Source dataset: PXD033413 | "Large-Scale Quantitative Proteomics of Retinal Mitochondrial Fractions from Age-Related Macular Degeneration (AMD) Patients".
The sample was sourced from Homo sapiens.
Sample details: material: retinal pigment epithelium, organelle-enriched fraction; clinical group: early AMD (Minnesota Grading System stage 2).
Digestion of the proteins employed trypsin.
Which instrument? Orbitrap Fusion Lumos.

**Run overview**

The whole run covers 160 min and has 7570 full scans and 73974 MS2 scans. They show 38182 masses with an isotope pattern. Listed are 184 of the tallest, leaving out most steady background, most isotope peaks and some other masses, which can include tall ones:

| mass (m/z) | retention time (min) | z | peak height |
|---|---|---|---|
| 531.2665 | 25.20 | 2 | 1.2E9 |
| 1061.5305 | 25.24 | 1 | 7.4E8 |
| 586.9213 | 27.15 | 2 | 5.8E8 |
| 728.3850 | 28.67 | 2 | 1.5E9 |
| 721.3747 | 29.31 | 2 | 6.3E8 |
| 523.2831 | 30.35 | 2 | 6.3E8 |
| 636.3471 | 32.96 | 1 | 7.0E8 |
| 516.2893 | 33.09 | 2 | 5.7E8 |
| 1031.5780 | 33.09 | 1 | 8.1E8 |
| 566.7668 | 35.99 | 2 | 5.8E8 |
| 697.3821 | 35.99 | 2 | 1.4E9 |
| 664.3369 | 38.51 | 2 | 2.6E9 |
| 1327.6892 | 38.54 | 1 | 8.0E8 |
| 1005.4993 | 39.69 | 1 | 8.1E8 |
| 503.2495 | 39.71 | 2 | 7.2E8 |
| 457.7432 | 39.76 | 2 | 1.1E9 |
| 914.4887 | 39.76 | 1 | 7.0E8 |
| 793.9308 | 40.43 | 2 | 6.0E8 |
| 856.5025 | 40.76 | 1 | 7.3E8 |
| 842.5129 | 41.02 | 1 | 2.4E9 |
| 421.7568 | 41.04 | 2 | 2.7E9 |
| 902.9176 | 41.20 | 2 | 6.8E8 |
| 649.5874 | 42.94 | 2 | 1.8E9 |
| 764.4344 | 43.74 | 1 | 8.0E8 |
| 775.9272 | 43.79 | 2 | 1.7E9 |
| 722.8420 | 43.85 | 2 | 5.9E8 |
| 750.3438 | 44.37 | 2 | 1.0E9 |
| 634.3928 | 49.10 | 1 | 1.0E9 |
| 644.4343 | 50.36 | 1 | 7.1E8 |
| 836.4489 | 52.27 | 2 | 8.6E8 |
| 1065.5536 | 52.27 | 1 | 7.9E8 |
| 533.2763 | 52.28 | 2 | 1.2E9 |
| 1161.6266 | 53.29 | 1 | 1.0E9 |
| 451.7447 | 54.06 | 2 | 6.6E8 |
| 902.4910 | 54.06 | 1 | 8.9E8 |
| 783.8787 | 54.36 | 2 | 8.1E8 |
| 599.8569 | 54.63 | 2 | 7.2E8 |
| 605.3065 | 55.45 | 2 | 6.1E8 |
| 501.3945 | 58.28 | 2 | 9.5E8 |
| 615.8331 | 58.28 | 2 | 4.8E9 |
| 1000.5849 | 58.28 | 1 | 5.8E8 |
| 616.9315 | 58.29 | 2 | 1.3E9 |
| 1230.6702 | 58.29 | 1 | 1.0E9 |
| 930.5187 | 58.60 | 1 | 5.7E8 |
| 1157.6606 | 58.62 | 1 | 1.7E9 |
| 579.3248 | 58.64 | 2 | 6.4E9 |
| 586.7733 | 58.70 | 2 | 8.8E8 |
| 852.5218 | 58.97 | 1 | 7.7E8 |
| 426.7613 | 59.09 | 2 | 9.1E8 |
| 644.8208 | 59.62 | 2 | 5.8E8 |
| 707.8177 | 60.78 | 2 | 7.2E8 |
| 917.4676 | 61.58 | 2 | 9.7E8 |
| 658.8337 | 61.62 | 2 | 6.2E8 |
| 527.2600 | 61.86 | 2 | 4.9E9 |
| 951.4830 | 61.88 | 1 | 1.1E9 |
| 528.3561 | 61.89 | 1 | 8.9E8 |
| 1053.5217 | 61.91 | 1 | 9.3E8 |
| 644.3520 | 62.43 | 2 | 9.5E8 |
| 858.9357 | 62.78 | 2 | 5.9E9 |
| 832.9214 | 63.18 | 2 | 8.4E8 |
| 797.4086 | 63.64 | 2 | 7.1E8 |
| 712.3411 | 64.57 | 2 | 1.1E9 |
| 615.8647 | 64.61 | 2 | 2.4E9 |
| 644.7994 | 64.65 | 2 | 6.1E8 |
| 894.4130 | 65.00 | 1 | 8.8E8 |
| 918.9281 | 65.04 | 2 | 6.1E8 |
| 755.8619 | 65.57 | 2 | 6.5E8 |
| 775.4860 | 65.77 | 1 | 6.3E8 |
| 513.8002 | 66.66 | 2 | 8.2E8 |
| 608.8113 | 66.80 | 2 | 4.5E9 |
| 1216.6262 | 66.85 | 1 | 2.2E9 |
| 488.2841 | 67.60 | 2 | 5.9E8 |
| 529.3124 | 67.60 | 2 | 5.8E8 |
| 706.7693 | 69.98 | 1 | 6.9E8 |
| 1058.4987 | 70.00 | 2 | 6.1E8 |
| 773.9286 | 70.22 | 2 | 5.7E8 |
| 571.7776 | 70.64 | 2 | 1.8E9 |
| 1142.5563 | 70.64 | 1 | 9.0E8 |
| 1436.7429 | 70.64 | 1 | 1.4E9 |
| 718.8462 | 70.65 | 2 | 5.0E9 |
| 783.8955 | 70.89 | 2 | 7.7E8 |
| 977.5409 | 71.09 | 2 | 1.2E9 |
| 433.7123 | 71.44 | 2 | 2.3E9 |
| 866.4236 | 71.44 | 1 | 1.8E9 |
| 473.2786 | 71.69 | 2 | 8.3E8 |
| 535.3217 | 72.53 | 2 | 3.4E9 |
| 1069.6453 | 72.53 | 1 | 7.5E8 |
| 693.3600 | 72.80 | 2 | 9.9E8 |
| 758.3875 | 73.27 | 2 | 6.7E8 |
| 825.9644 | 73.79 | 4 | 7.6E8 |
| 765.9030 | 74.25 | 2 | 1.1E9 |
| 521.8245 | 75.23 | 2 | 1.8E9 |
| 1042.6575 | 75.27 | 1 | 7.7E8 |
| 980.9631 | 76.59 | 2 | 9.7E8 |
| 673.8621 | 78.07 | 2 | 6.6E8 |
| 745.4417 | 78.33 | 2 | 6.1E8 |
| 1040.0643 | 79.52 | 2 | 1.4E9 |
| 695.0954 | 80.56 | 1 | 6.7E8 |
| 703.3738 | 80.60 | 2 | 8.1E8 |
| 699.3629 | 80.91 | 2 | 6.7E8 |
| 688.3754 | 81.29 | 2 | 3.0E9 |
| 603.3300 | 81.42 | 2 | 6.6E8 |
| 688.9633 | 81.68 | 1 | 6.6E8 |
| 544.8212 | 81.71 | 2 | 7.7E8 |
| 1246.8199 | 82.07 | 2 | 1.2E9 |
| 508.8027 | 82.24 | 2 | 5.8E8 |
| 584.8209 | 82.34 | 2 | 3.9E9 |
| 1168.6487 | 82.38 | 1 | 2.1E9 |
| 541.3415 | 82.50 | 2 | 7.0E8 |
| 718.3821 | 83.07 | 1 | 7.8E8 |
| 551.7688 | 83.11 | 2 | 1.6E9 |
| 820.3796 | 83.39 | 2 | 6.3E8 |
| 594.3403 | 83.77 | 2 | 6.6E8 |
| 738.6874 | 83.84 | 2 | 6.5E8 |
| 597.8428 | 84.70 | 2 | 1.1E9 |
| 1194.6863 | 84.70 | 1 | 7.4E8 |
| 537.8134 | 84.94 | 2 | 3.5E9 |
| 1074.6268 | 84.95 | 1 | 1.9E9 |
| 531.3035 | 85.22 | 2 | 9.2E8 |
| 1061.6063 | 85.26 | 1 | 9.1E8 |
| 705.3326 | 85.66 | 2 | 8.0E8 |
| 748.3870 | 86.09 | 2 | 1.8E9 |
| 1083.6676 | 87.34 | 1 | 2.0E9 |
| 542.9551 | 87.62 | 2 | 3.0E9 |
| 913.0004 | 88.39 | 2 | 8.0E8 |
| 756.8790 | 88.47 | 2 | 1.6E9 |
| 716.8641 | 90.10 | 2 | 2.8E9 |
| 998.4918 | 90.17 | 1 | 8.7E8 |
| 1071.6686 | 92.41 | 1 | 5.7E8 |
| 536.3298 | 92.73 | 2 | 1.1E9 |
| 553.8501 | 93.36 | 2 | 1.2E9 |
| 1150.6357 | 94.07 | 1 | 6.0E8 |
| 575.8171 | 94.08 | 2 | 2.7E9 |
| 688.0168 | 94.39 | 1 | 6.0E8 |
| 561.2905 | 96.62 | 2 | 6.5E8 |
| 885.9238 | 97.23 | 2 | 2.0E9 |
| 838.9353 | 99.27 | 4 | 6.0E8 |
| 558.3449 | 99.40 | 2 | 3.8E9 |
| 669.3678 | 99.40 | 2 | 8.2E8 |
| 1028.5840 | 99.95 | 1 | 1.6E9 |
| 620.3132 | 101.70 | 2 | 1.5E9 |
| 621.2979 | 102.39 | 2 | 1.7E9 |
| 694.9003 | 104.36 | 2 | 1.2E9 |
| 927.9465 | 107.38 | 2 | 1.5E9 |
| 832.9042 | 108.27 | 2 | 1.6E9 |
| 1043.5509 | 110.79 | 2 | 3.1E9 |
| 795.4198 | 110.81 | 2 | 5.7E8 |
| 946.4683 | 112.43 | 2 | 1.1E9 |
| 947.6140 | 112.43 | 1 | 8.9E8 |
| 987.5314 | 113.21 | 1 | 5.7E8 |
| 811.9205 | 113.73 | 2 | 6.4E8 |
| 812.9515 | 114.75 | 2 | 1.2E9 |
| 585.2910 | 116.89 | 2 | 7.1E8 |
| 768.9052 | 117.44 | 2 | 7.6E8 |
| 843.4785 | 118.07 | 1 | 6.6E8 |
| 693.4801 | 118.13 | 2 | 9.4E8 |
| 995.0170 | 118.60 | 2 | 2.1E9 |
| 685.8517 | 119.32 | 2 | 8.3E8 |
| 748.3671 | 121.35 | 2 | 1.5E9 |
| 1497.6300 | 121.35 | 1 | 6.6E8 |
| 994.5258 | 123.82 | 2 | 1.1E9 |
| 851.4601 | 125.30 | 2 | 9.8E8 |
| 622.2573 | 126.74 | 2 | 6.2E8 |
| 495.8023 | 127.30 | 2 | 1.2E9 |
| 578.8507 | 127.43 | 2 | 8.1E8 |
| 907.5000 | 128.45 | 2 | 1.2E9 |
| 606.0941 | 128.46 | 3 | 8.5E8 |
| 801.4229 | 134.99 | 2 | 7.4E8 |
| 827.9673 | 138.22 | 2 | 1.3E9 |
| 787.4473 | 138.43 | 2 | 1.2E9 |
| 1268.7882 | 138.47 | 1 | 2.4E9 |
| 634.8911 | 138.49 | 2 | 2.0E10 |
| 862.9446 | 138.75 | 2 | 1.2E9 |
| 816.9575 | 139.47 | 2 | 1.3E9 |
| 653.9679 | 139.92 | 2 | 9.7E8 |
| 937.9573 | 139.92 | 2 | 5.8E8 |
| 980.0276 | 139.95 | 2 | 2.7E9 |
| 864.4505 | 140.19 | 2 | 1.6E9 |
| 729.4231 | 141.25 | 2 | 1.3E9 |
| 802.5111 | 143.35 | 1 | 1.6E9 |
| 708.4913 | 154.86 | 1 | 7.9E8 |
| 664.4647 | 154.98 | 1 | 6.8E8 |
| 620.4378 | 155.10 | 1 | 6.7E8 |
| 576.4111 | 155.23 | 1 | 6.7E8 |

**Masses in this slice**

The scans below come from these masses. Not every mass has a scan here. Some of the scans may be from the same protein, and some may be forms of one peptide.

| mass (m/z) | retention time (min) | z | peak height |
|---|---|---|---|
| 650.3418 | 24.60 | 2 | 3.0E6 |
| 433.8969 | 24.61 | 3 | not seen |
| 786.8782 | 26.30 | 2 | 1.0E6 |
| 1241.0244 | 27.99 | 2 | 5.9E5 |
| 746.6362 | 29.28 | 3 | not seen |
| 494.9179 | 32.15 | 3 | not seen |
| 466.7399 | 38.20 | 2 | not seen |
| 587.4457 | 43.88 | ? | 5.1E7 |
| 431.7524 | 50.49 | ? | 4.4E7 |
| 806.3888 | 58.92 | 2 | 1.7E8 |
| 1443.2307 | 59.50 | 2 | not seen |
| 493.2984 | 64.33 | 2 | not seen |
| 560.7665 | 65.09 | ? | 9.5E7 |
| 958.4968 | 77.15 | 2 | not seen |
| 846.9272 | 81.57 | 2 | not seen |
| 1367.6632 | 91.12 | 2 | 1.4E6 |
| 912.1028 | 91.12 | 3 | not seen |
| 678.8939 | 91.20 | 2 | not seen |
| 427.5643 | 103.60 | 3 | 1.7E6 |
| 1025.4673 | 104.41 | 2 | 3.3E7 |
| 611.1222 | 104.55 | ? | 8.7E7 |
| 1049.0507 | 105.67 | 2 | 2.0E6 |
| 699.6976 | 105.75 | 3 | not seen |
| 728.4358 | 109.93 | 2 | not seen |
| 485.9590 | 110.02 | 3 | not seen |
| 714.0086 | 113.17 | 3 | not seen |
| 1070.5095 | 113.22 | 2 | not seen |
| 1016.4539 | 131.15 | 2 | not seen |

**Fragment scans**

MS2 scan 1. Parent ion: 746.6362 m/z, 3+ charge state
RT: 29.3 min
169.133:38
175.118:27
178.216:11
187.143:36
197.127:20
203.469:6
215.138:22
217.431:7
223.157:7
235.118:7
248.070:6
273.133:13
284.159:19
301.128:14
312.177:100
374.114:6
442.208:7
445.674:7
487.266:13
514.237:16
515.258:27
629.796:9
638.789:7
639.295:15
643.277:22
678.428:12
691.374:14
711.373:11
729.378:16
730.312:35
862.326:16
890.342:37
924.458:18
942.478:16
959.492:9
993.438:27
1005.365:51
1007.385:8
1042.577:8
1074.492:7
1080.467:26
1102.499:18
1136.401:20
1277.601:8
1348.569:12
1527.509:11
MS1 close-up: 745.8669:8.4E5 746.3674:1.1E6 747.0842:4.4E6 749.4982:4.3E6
Annotation:
ion	m/z
y_1	175.118
y_2	312.177
y_4	514.237
y_5	643.277
y_6	730.312
y_7	890.342
y_7²⁺	445.674
y_8	1005.365
y_9	1136.401
y_13	1527.509
y_15²⁺	862.326
b_2	215.138
b_4	515.258
b_6	711.373
b_9	942.478
b_10	1102.499
b_12	1348.569
b_2-H2O	197.127
b_9-H2O	924.458
a_2	187.143
a_4	487.266
internal HP	235.118
internal SC(cam)	248.070
internal YH-CO	273.133
internal PVS	284.159
internal YH	301.128
Candidate: TLYHPVSGSC(cam)MDC(cam)SESDHR [0.99]
From: Polypeptide N-acetylgalactosaminyltransferase 10 (GALNT10, Q86SR1)

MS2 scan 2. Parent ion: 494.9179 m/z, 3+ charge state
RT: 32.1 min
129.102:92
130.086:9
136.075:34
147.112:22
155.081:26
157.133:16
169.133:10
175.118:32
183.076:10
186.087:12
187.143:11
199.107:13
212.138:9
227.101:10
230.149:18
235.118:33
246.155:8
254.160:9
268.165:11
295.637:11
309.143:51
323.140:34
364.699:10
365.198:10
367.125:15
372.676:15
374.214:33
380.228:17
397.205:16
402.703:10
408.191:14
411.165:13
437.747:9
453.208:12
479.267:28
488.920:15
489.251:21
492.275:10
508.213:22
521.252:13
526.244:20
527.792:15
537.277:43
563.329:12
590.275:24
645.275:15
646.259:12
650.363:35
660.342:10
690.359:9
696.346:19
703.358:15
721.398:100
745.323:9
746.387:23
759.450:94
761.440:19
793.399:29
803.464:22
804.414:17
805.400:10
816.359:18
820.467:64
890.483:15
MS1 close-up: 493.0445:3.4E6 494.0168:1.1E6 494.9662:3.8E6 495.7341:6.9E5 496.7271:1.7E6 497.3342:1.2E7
Annotation:
ion	m/z
y_1	175.118
y_2	246.155
y_3	374.214
y_4	537.277
y_5	650.363
y_6	721.398
y_7	820.467
y_8²⁺	479.267
y_9²⁺	527.792
b_2-NH3	183.076
b_4-H2O	411.165
b_5-H2O	508.213
b_6-H2O	645.275
b_6-NH3	646.259
b_6-H2O²⁺	323.140
b_7-NH3	745.323
b_7-H2O²⁺	372.676
b_8-NH3	816.359
b_8-H2O²⁺	408.191
p-H2O³⁺	488.920
internal PH	235.118
immonium Y	136.075
p-H2O³⁺ 13C	489.251
Candidate: QADNPHVALYQAR [0.99]
From: Hypoxia up-regulated protein 1 (HYOU1, Q9Y4L1)

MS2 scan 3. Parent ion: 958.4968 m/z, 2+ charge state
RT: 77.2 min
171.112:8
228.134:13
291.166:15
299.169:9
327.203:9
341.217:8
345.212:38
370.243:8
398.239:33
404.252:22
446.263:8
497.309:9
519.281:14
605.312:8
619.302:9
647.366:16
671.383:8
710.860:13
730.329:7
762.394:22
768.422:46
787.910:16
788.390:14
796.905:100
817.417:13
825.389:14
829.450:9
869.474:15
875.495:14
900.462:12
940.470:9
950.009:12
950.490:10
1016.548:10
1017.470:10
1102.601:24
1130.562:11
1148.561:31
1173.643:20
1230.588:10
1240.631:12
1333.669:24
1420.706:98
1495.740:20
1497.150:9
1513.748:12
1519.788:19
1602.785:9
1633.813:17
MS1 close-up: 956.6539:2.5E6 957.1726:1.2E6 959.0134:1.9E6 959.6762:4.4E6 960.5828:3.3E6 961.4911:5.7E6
Annotation:
ion	m/z
y_3	345.212
y_4	446.263
y_6	671.383
y_7	768.422
y_8	869.474
y_9	1016.548
y_11	1240.631
y_14	1495.740
y_15²⁺	796.905
b_9	900.462
b_11	1148.561
y_3-H2O	327.203
y_15-H2O²⁺	787.910
y_15-NH3²⁺	788.390
b_11-H2O	1130.562
Candidate: (pyro)-QVLPPGTSHFTPPQTPTK [0.99]
From: Caskin-1 (CASKIN1, Q8WXD9)
Looks chimeric with: VALNVSC(cam)ANLLDKDIGSK, 2+, precursor 959.01. Ions: b_2 171.112, y_3 291.166, b_4 398.239, y_4 404.252, b_5 497.309, y_5 519.281, y_7 762.394, y_11 1173.643, y_12 1333.669, y_13 1420.706, y_14 1519.788, y_15 1633.813

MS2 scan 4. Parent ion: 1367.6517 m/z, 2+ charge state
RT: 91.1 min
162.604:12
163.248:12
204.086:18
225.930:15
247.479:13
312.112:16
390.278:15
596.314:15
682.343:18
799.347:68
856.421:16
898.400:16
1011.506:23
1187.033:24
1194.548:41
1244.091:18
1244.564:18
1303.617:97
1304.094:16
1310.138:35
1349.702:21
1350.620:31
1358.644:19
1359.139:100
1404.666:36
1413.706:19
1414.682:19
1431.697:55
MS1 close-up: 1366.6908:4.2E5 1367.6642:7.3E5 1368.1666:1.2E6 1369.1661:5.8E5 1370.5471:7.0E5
Annotation:
ion	m/z
y_6	682.343
y_11	1303.617
y_12	1404.666
y_23²⁺	1310.138
b_7	799.347
b_8	898.400
b_9	1011.506
b_13	1431.697
b_21²⁺	1194.548
b_22²⁺	1244.091
b_13-H2O	1413.706
b_13-NH3	1414.682
p-H2O²⁺	1358.644
p-NH3²⁺	1359.139
Candidate: DRHFAGDVLGYVTPWNSHGYDVTK [0.90]
From: Chitinase domain-containing protein 1 (CHID1, Q9BWS9)

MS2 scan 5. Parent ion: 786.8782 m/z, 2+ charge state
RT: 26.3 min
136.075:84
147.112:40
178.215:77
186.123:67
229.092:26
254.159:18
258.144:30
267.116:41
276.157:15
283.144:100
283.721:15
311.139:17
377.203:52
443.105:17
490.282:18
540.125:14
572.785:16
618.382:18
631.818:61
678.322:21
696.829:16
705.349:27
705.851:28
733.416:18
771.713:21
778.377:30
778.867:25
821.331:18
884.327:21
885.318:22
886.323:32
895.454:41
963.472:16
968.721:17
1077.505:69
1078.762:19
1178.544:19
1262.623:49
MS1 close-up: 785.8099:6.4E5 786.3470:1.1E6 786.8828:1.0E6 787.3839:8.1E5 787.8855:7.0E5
Annotation:
ion	m/z
y_1	147.112
y_2	276.157
y_3	377.203
y_4	490.282
y_5	618.382
y_6	733.416
y_8	963.472
y_9	1077.505
y_11	1262.623
y_11²⁺	631.818
y_12²⁺	705.349
b_2	311.139
y_2-H2O	258.144
y_12-NH3²⁺	696.829
b_10-H2O	1178.544
a_2	283.144
p-NH3²⁺	778.377
internal GK	186.123
immonium Y	136.075
y_12²⁺ 13C	705.851
Candidate: YFGKNDDDKLTEK [0.99]
From: Recoverin (RCVRN, P35243)

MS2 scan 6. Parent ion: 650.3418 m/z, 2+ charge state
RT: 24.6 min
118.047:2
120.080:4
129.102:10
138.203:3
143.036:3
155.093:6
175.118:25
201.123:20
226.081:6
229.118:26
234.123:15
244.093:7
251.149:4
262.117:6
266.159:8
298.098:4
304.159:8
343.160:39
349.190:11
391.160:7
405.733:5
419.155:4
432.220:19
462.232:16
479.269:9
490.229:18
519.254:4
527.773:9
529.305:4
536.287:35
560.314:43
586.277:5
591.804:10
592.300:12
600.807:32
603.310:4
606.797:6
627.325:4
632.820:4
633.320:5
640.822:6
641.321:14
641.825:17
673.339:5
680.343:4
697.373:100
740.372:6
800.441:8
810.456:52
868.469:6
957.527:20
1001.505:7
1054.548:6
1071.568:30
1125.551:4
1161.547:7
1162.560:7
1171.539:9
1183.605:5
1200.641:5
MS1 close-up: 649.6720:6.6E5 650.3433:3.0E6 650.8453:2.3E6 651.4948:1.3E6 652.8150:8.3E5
Annotation:
ion	m/z
y_1	175.118
y_2	304.159
y_3	432.220
y_4	560.314
y_5	697.373
y_5²⁺	349.190
y_6	810.456
y_6²⁺	405.733
y_7	957.527
y_7²⁺	479.269
y_8	1071.568
y_8²⁺	536.287
y_9²⁺	600.807
b_2	229.118
b_3	343.160
b_4	490.229
b_5	603.310
b_6	740.372
b_7	868.469
y_5-NH3	680.343
y_8-NH3	1054.548
y_8-NH3²⁺	527.773
y_9-H2O²⁺	591.804
y_9-NH3²⁺	592.300
a_2	201.123
a_4	462.232
p-NH3²⁺	641.825
internal EN-H2O	226.081
internal NF-CO	234.123
internal EN	244.093
internal IH	251.149
internal NF	262.117
internal HK	266.159
internal ENF	391.160
immonium F	120.080
Candidate: VENFIHKQER [0.99]
From: Phosphatidylinositol transfer protein alpha isoform (PITPNA, Q00169)

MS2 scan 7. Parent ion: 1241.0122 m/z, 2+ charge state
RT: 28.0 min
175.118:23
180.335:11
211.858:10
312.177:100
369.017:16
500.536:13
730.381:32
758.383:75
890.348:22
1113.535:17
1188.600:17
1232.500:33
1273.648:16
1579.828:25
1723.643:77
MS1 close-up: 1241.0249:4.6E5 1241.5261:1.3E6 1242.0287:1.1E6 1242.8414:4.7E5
Relative to scan 1, the neutral mass is about 243.12 Da heavier. Recurring here: that scan's y_1, y_2 and y_7. Moved by the same mass: that scan's b_4 to 758.383 (b_6 here).
Annotation:
ion	m/z
y_1	175.118
y_2	312.177
y_7	890.348
y_15	1723.643
b_6	758.383
p-NH3²⁺	1232.500
Candidate: DKTLYHPVSGSC(cam)MDC(cam)SESDHR [0.60]
From: Polypeptide N-acetylgalactosaminyltransferase 10 (GALNT10, Q86SR1), if the peptide is right

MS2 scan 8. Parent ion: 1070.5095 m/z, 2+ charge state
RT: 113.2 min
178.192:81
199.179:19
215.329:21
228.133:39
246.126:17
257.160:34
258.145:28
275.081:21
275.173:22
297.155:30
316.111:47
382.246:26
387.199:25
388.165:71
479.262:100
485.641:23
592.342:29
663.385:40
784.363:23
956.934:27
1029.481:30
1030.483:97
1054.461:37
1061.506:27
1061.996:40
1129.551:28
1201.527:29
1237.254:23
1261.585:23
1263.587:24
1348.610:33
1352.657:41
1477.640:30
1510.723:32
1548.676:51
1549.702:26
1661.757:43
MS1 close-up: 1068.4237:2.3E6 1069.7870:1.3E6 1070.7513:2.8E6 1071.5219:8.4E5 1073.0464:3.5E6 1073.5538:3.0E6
Annotation:
ion	m/z
y_2	275.173
y_4	479.262
y_5	592.342
y_6	663.385
y_11	1352.657
y_13	1510.723
y_16²⁺	956.934
b_2	228.133
b_3	388.165
b_9	1054.461
b_10	1201.527
b_11	1348.610
b_12	1477.640
b_13	1548.676
b_14	1661.757
y_2-H2O	257.160
y_2-NH3	258.145
p-H2O²⁺	1061.506
p-NH3²⁺	1061.996
internal NC(cam)	275.081
Candidate: INC(cam)LEGTHEFFEAIGFQK [0.99]
From: UBX domain-containing protein 6 (UBXN6, Q9BZV1)

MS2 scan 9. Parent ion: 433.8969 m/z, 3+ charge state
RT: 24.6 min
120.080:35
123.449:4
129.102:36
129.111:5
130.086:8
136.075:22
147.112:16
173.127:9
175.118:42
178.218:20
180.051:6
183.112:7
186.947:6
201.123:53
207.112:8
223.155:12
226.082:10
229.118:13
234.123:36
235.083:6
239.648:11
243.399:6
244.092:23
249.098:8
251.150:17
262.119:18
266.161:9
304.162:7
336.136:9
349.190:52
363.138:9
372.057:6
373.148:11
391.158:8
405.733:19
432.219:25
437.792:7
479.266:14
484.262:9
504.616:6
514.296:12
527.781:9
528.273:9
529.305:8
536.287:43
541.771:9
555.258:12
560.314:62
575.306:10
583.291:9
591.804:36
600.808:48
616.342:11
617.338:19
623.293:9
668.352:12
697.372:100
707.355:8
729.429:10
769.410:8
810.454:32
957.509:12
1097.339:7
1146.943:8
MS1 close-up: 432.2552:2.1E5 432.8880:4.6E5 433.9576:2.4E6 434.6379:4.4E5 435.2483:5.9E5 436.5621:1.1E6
The same neutral mass as scan 6, in a different charge state and at about the same time. Shared peaks include that scan's y_4, y_5, y_5²⁺, y_6, y_6²⁺, y_7²⁺, y_8²⁺ and y_9²⁺.
Annotation:
ion	m/z
y_1	175.118
y_2	304.162
y_3	432.219
y_4	560.314
y_5	697.372
y_5²⁺	349.190
y_6	810.454
y_6²⁺	405.733
y_7²⁺	479.266
y_8²⁺	536.287
y_9²⁺	600.808
b_2	229.118
y_9-H2O²⁺	591.804
a_2	201.123
internal IH-CO	223.155
internal EN-H2O	226.082
internal NF-CO	234.123
internal EN	244.092
internal IH	251.150
internal NF	262.119
internal HK	266.161
internal ENF-H2O	373.148
internal ENF	391.158
immonium F	120.080
Candidate: VENFIHKQER [0.99]
From: Phosphatidylinositol transfer protein alpha isoform (PITPNA, Q00169)

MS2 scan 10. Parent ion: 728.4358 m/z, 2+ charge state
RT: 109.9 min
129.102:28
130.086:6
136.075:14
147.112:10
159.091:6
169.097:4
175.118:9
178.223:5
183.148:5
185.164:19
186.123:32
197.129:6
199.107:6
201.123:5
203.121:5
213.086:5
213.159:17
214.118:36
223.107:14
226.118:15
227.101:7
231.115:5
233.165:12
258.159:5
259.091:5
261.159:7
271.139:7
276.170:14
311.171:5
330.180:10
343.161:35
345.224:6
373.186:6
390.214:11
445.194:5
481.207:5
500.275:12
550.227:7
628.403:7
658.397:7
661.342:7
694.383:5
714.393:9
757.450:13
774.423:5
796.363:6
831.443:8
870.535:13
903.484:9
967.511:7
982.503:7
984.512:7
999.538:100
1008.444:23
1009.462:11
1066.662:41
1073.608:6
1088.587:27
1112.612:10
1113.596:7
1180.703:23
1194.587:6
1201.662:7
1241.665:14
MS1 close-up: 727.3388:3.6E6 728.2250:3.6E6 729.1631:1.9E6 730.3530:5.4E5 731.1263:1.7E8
Annotation:
ion	m/z
y_1	175.118
y_3	345.224
y_6	658.397
y_7	757.450
y_8	870.535
y_10	1066.662
y_11	1180.703
b_2	276.170
b_3	390.214
b_2-H2O	258.159
b_3-NH3	373.186
Candidate: FKNPVLVVVDLGR [0.99]
From: Intermembrane lipid transfer protein VPS13D (VPS13D, Q5THJ4)

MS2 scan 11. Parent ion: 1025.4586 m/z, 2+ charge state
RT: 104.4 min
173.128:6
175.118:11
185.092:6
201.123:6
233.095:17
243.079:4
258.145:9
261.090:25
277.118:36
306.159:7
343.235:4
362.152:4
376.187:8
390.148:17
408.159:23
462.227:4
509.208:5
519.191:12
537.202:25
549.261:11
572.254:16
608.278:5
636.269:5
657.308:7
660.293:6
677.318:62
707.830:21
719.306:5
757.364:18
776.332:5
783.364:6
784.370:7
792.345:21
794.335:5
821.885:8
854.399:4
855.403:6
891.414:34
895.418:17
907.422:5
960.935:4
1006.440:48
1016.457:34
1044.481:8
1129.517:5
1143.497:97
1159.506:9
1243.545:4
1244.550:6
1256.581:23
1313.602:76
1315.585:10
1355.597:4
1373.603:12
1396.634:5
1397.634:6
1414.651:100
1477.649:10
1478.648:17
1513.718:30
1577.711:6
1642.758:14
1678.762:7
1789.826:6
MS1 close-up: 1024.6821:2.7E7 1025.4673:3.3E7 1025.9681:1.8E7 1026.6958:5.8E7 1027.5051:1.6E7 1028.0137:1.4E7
Annotation:
ion	m/z
y_1	175.118
y_2	306.159
y_4	549.261
y_5	677.318
y_6	792.345
y_7	891.414
y_8	1006.440
y_9	1143.497
y_9²⁺	572.254
y_10	1256.581
y_11	1313.602
y_11²⁺	657.308
y_12	1414.651
y_12²⁺	707.830
y_13	1513.718
y_13²⁺	757.364
y_14	1642.758
y_14²⁺	821.885
y_15	1789.826
y_15²⁺	895.418
y_16²⁺	960.935
b_2	261.090
b_3	408.159
b_4	537.202
b_5	636.269
b_7	794.335
b_8	907.422
b_9	1044.481
b_10	1159.506
b_12	1373.603
y_5-NH3	660.293
y_12-H2O	1396.634
y_12-NH3	1397.634
b_2-H2O	243.079
b_3-H2O	390.148
b_4-H2O	519.191
b_6-H2O	719.306
b_7-H2O	776.332
b_12-H2O	1355.597
a_2	233.095
a_4	509.208
a_5	608.278
p-H2O²⁺	1016.457
internal VT-CO	173.128
internal VT	201.123
internal VTG	258.145
internal FE	277.118
internal FEV	376.187
Candidate: EMFEVTGLHDVDQGWMR [0.99]
From: Chitinase domain-containing protein 1 (CHID1, Q9BWS9)

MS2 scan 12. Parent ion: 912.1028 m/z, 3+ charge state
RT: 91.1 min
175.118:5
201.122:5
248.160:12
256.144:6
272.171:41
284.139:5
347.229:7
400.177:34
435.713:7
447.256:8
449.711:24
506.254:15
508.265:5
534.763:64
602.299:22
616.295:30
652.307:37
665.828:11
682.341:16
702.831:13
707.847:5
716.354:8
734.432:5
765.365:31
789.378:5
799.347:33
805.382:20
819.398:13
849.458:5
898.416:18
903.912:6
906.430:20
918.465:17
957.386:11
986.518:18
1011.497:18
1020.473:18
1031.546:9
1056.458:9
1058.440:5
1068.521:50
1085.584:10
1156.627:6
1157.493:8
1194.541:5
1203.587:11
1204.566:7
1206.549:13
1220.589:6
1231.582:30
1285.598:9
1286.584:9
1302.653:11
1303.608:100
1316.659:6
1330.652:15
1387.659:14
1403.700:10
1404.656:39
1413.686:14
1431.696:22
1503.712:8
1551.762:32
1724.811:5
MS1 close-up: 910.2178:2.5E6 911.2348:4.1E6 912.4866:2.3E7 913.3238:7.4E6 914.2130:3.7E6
Same neutral mass as scan 4, at another charge and at about the same time. The peaks in common include scan 4's b_7, b_8, b_9, b_13, b_21²⁺, y_6, y_11 and y_12.
Annotation:
ion	m/z
y_2	248.160
y_3	347.229
y_6	682.341
y_7	819.398
y_8	906.430
y_9	1020.473
y_10	1206.549
y_11	1303.608
y_11²⁺	652.307
y_12	1404.656
y_12²⁺	702.831
y_13	1503.712
b_7	799.347
b_7²⁺	400.177
b_8	898.416
b_8²⁺	449.711
b_9	1011.497
b_9²⁺	506.254
b_10	1068.521
b_10²⁺	534.763
b_11	1231.582
b_11²⁺	616.295
b_12	1330.652
b_12²⁺	665.828
b_13	1431.696
b_13²⁺	716.354
b_21²⁺	1194.541
y_11-H2O	1285.598
y_11-NH3	1286.584
b_13-H2O	1413.686
a_11	1203.587
a_12	1302.653
a_13	1403.700
internal VT	201.122
internal PW-CO	256.144
internal PW	284.139
Candidate: DRHFAGDVLGYVTPWNSHGYDVTK [0.99]
From: Chitinase domain-containing protein 1 (CHID1, Q9BWS9)
Looks chimeric with: SC(cam)SSSC(cam)AVHDLIFWR, 2+, precursor 912.91. Ions: y_1 175.118, y_3 508.265, y_5 734.432, y_6 849.458, y_7 986.518, y_8 1085.584, y_9 1156.627, y_10 1316.659

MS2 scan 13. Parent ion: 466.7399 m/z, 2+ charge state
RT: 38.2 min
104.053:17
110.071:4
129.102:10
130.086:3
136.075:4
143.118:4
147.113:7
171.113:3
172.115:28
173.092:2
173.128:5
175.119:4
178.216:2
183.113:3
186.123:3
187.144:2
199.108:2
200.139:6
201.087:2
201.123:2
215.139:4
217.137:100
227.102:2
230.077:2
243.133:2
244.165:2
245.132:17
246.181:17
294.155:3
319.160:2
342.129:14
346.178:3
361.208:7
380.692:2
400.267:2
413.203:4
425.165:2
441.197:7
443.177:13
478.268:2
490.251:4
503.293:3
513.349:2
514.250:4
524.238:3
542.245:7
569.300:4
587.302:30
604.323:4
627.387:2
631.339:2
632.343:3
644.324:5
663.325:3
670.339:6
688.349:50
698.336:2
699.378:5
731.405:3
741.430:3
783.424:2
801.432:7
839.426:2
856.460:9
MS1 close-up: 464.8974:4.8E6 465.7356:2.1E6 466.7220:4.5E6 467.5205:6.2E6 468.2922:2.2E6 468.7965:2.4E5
Annotation:
ion	m/z
y_1	147.113
y_2	246.181
y_3	361.208
y_4	490.251
y_5	587.302
y_5²⁺	294.155
y_6	688.349
y_7	801.432
b_2	245.132
b_3	346.178
y_1-H2O	129.102
y_1-NH3	130.086
y_6-H2O	670.339
y_7-H2O	783.424
a_2	217.137
internal TP-CO	171.113
internal IT-CO	187.144
internal TP	199.108
internal IT	215.139
internal PE	227.102
internal PED	342.129
internal PEDV	441.197
internal TPED	443.177
immonium M	104.053
Candidate: MITPEDVK [0.99]
From: Recoverin (RCVRN, P35243)

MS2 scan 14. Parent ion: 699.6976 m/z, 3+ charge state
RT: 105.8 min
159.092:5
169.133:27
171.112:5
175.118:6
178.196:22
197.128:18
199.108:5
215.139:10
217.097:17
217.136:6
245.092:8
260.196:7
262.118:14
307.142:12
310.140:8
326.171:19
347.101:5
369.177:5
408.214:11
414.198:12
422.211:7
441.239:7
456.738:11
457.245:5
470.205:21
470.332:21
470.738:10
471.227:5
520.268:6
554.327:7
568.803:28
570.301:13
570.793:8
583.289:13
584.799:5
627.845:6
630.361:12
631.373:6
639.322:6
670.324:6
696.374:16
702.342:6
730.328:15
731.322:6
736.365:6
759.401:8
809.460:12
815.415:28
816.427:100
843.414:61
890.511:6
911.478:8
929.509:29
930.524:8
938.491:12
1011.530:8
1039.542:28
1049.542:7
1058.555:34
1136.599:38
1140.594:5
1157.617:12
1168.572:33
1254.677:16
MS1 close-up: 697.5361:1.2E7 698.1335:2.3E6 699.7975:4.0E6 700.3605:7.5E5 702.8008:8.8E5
Annotation:
ion	m/z
y_2	260.196
y_4	470.332
y_5	630.361
y_6	759.401
y_7	816.427
y_8	929.509
y_9	1058.555
y_10	1157.617
y_11	1254.677
y_11²⁺	627.845
b_5	570.301
b_6	730.328
b_7	843.414
b_7²⁺	422.211
b_8²⁺	470.738
b_9	1039.542
b_9²⁺	520.268
b_10	1168.572
b_10²⁺	584.799
y_8-NH3²⁺	456.738
y_10-NH3	1140.594
y_10-NH3²⁺	570.793
y_17-H2O²⁺	1011.530
a_7	815.415
internal PV-CO	169.133
internal LG	171.112
internal PV	197.128
internal PVE	326.171
internal GEC(cam)	347.101
Candidate: GNRLEC(cam)LPVELGEC(cam)PLLK [0.99]
From: Volume-regulated anion channel subunit LRRC8A (LRRC8A, Q8IWT6)
Looks chimeric with: FNPTELIIYC(cam)K, 2+, precursor 699.36. Ions: b_2 262.118, y_2 307.142, y_3 470.205, y_4 583.289, y_5 696.374, b_6 702.342, y_6 809.460, y_9 1136.599

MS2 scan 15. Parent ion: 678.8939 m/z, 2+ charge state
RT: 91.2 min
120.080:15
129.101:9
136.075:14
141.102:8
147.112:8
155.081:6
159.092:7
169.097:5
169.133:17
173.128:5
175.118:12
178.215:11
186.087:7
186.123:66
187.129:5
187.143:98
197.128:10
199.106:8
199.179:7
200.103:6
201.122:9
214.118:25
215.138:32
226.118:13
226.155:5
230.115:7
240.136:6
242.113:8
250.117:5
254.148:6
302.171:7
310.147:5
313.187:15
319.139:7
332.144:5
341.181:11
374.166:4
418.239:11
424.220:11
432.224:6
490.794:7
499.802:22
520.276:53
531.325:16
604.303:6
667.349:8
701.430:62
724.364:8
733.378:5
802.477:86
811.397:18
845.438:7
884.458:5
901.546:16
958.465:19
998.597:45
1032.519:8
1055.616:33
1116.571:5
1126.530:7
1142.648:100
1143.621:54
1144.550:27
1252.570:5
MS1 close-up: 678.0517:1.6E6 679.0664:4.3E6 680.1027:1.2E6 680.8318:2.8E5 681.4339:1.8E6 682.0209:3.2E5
Annotation:
ion	m/z
y_1	175.118
y_4	418.239
y_5	531.325
y_7	701.430
y_8	802.477
y_9	901.546
y_10	998.597
y_10²⁺	499.802
y_11	1055.616
y_12	1142.648
b_2	215.138
b_3	302.171
y_10-H2O²⁺	490.794
b_2-H2O	197.128
b_4-H2O	341.181
a_2	187.143
internal GP	155.081
internal LS-CO	173.128
internal LS	201.122
internal SGP	242.113
internal GPV	254.148
Candidate: TLSGPVTGLLATAR [0.99]
From: Caskin-1 (CASKIN1, Q8WXD9)

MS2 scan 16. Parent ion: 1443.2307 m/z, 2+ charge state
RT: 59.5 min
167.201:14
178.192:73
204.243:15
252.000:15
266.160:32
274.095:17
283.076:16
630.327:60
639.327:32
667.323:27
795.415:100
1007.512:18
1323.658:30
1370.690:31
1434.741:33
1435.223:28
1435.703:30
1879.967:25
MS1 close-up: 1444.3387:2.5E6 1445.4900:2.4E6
Annotation:
ion	m/z
y_5	630.327
b_5	667.323
b_6	795.415
b_8	1007.512
a_5	639.327
p-NH3²⁺	1434.741
Candidate: IETWHKPDLGTQENVHKLEPEAWK [0.60]
From: Phosphatidylinositol transfer protein alpha isoform (PITPNA, Q00169), if the peptide is right

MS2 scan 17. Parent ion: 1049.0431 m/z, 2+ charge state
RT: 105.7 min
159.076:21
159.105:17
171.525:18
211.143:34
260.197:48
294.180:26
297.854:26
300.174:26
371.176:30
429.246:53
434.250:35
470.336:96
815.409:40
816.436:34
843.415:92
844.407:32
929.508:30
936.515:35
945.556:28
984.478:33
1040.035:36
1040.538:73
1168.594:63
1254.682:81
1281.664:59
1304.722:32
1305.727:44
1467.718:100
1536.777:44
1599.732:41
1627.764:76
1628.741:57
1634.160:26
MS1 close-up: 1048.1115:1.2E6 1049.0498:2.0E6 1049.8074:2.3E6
Same neutral mass as scan 14, in a different charge state and at about the same time. Shared peaks include scan 14's b_7, b_10, y_2, y_4, y_7, y_8 and y_11.
Annotation:
ion	m/z
y_2	260.197
y_4	470.336
y_7	816.436
y_8	929.508
y_11	1254.682
b_7	843.415
b_10	1168.594
b_11	1281.664
b_13	1467.718
b_14	1627.764
a_3	300.174
p-H2O²⁺	1040.035
p-NH3²⁺	1040.538
internal LP	211.143
internal C(cam)LP	371.176
Candidate: GNRLEC(cam)LPVELGEC(cam)PLLK [0.90]
From: Volume-regulated anion channel subunit LRRC8A (LRRC8A, Q8IWT6)

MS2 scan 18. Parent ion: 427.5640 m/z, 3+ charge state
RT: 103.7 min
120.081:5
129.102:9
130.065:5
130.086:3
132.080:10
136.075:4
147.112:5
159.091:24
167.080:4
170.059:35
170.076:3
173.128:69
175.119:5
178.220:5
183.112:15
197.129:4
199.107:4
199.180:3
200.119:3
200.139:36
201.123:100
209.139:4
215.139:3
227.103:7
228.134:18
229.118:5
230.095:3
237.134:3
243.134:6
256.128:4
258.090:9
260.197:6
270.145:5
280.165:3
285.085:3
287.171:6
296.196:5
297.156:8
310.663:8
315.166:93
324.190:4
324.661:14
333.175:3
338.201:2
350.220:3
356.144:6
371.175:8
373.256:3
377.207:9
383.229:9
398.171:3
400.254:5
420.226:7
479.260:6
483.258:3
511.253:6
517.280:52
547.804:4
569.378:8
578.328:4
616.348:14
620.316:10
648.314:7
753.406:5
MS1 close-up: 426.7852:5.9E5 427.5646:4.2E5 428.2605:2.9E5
Annotation:
ion	m/z
y_1	147.112
y_2	260.197
y_3	420.226
y_4	517.280
y_5	616.348
y_6	753.406
y_6²⁺	377.207
y_9²⁺	547.804
b_5²⁺	333.175
b_8²⁺	511.253
y_1-H2O	129.102
y_1-NH3	130.086
immonium W	159.091
Candidate: WDLLHVPC(cam)LK [0.99]
From: Mannose-P-dolichol utilization defect 1 protein (MPDU1, O75352)

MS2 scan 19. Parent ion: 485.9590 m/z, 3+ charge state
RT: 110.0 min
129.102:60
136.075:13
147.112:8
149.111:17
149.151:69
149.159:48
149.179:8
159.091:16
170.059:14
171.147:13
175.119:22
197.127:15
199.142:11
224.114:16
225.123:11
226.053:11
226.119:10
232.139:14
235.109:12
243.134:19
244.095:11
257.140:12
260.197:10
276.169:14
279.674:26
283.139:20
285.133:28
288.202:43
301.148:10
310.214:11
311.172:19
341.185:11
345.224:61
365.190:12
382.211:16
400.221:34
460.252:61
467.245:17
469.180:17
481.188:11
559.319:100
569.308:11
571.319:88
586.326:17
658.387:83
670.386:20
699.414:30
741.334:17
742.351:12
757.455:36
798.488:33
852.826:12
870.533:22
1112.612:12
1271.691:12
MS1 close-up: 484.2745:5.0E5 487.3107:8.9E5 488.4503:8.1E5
The same neutral mass as scan 10, in a different charge state and at about the same time. The peaks in common include scan 10's b_2, y_1, y_3, y_6, y_7 and y_8.
Annotation:
ion	m/z
y_1	175.119
y_2	232.139
y_3	345.224
y_4	460.252
y_5	559.319
y_6	658.387
y_7	757.455
y_8	870.533
b_2	276.169
b_5	586.326
b_6	699.414
b_7	798.488
b_5-NH3	569.308
internal PVL	310.214
internal NPV	311.172
Candidate: FKNPVLVVVDLGR [0.99]
From: Intermembrane lipid transfer protein VPS13D (VPS13D, Q5THJ4)

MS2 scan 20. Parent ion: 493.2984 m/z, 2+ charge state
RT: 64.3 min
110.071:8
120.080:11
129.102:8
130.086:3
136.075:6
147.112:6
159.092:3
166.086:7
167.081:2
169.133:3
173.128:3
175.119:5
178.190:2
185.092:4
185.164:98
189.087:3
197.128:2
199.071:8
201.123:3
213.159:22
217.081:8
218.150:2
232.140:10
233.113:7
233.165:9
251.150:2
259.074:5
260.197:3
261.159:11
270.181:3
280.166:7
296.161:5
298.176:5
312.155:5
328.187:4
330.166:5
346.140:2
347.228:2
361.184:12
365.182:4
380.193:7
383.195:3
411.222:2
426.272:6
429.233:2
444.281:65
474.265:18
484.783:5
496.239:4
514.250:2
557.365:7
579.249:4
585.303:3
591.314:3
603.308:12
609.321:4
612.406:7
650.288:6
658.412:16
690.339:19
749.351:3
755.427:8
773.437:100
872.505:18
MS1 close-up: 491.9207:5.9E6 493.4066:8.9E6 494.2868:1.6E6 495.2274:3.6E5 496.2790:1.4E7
Annotation:
ion	m/z
y_1	147.112
y_2	260.197
y_3	347.228
y_4	444.281
y_5	557.365
y_6	658.412
y_7	773.437
y_8	872.505
b_2	213.159
b_3	328.187
b_4	429.233
y_1-H2O	129.102
y_1-NH3	130.086
y_4-H2O	426.272
y_5-H2O²⁺	270.181
y_7-H2O	755.427
b_4-H2O	411.222
a_2	185.164
p-NH3²⁺	484.783
internal PS-H2O	167.081
internal SI-CO	173.128
internal PS	185.092
internal DT-CO	189.087
internal DT-H2O	199.071
internal SI	201.123
internal DT	217.081
internal LPS-H2O	280.166
internal LPS	298.176
internal DTL-H2O	312.155
internal DTL	330.166
Candidate: LVDTLPSIK [0.99]
From: Carbonic anhydrase 5B, mitochondrial (CA5B, Q9Y2D0)

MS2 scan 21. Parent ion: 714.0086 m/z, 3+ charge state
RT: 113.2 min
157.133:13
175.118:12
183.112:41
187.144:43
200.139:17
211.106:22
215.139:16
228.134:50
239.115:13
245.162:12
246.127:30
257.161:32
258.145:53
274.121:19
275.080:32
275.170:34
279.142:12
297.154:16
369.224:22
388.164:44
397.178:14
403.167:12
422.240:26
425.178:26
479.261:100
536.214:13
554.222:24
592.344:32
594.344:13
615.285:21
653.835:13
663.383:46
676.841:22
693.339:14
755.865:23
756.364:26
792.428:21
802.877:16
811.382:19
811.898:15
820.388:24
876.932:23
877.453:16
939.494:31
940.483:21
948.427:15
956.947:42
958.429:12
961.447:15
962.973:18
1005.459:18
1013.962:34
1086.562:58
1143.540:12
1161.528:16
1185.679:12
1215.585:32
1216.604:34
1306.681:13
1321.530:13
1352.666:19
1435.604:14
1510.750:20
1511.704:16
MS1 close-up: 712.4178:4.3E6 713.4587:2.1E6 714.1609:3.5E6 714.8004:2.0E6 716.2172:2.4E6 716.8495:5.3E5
Same neutral mass as scan 8, at another charge and at about the same time. Shared peaks include that scan's b_2, b_3, y_2, y_4, y_5, y_6, y_11 and y_16²⁺.
Annotation:
ion	m/z
y_2	275.170
y_3	422.240
y_4	479.261
y_5	592.344
y_6	663.383
y_7	792.428
y_8	939.494
y_9	1086.562
y_11	1352.666
y_11²⁺	676.841
y_13²⁺	755.865
y_14²⁺	820.388
y_15²⁺	876.932
y_16²⁺	956.947
y_17²⁺	1013.962
b_2	228.134
b_3	388.164
y_2-H2O	257.161
y_2-NH3	258.145
y_14-H2O²⁺	811.382
y_16-NH3²⁺	948.427
y_17-NH3²⁺	1005.459
b_2-NH3	211.106
a_2	200.139
internal TH	239.115
internal C(cam)L-CO	246.127
internal C(cam)L	274.121
internal NC(cam)	275.080
internal C(cam)LE	403.167
internal EGTH	425.178
y_13²⁺ 13C	756.364
Candidate: INC(cam)LEGTHEFFEAIGFQK [0.99]
From: UBX domain-containing protein 6 (UBXN6, Q9BZV1)

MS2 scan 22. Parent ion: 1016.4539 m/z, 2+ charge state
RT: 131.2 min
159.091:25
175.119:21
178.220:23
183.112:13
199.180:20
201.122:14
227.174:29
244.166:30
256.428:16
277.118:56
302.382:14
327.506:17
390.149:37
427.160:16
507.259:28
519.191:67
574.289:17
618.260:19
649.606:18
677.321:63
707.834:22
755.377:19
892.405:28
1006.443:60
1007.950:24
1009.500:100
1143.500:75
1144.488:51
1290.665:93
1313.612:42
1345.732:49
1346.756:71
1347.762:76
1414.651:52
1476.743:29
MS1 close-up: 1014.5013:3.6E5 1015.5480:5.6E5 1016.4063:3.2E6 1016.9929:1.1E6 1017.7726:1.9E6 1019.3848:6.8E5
Relative to scan 11, the neutral mass is about 18.01 Da lighter. The peaks in common include that scan's y_1, y_5, y_8, y_9, y_11, y_12 and y_12²⁺. Moved by the same mass: scan 11's b_3 to 390.149, b_4 to 519.191, b_5 to 618.260.
Annotation:
ion	m/z
y_1	175.119
y_5	677.321
y_8	1006.443
y_9	1143.500
y_11	1313.612
y_12	1414.651
y_12²⁺	707.834
b_3	390.149
b_4	519.191
b_5	618.260
p-NH3²⁺	1007.950
immonium W	159.091
Candidate: (pyro)-EMFEVTGLHDVDQGWMR [0.70]
From: Chitinase domain-containing protein 1 (CHID1, Q9BWS9), if the peptide is right

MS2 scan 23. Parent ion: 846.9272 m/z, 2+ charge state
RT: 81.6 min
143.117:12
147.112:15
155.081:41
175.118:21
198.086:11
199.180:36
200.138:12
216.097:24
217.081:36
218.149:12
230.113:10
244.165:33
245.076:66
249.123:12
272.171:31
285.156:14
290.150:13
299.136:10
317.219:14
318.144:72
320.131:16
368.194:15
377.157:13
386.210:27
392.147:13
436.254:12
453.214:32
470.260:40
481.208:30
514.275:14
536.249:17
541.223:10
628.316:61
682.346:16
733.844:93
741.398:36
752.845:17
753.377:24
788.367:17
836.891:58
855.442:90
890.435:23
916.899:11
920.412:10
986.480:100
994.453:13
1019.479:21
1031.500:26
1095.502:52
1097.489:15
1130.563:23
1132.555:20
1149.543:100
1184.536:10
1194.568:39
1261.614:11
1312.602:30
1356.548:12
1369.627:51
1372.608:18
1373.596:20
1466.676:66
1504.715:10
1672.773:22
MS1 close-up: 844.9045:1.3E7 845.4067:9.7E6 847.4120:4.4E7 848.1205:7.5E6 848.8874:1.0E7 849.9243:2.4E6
Annotation:
ion	m/z
y_1	175.118
y_2	272.171
y_3	386.210
y_4	514.275
y_5	628.316
y_6	741.398
y_7	855.442
y_8	986.480
y_9	1149.543
y_10	1312.602
y_11	1369.627
y_12	1466.676
y_12²⁺	733.844
a_2	199.180
internal PG	155.081
internal PGY	318.144
internal PGYY	481.208
Candidate: LLPGYYMNLNQNPR [0.99]
From: Phosphatidylinositol 4-phosphate 5-kinase type-1 beta (PIP5K1B, O14986) (or a close relative)
Looks chimeric with: DEFTNTC(cam)PADQEIEHAYSDVAK, 3+, precursor 847.37. Ions: y_1 147.112, y_2 218.149, b_2 245.076, y_3 317.219, b_3 392.147, y_7 753.377, y_8 890.435, y_9 1019.479, y_10 1132.555, y_15 1672.773

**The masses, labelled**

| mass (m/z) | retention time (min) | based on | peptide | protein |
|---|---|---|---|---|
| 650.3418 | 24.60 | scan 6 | VENFIHKQER | PITPNA |
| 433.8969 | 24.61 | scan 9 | VENFIHKQER | PITPNA |
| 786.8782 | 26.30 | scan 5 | YFGKNDDDKLTEK | RCVRN |
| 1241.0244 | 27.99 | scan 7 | DKTLYHPVSGSC(cam)MDC(cam)SESDHR (uncertain) | GALNT10, if the peptide is right |
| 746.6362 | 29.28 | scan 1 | TLYHPVSGSC(cam)MDC(cam)SESDHR | GALNT10 |
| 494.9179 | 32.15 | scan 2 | QADNPHVALYQAR | HYOU1 |
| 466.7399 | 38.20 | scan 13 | MITPEDVK | RCVRN |
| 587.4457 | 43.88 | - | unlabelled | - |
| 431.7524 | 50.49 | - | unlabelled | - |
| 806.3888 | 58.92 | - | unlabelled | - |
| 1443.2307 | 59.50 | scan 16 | IETWHKPDLGTQENVHKLEPEAWK (uncertain) | PITPNA, if the peptide is right |
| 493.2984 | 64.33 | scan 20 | LVDTLPSIK | CA5B |
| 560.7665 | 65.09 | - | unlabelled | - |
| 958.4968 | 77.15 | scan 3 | (pyro)-QVLPPGTSHFTPPQTPTK | CASKIN1 |
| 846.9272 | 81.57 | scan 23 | LLPGYYMNLNQNPR | PIP5K1B (or a close relative) |
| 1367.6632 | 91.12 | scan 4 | DRHFAGDVLGYVTPWNSHGYDVTK | CHID1 |
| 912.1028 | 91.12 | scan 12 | DRHFAGDVLGYVTPWNSHGYDVTK | CHID1 |
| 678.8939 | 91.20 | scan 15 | TLSGPVTGLLATAR | CASKIN1 |
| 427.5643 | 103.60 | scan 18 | WDLLHVPC(cam)LK | MPDU1 |
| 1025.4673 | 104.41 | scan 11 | EMFEVTGLHDVDQGWMR | CHID1 |
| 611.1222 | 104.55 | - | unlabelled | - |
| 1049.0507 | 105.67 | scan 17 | GNRLEC(cam)LPVELGEC(cam)PLLK | LRRC8A |
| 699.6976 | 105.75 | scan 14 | GNRLEC(cam)LPVELGEC(cam)PLLK | LRRC8A |
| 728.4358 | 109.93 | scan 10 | FKNPVLVVVDLGR | VPS13D |
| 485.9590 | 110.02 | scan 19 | FKNPVLVVVDLGR | VPS13D |
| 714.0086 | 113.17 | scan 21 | INC(cam)LEGTHEFFEAIGFQK | UBXN6 |
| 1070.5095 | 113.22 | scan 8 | INC(cam)LEGTHEFFEAIGFQK | UBXN6 |
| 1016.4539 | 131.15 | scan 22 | (pyro)-EMFEVTGLHDVDQGWMR (uncertain) | CHID1, if the peptide is right |

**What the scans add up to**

- Scans 3 and 15: 2 peptides of Caskin-1 (CASKIN1, Q8WXD9). These scans cover residues 765-782 and 1065-1078 of its 1431 residues.
- Scans 4, 11 and 12: 2 peptides of Chitinase domain-containing protein 1 (CHID1, Q9BWS9). These scans cover residues 74-97 and 119-135 of its 393 residues. Scan 22 may belong here too.
- Scans 5 and 13: 2 peptides of Recoverin (RCVRN, P35243). These scans cover residues 132-139 and 158-170 of its 200 residues.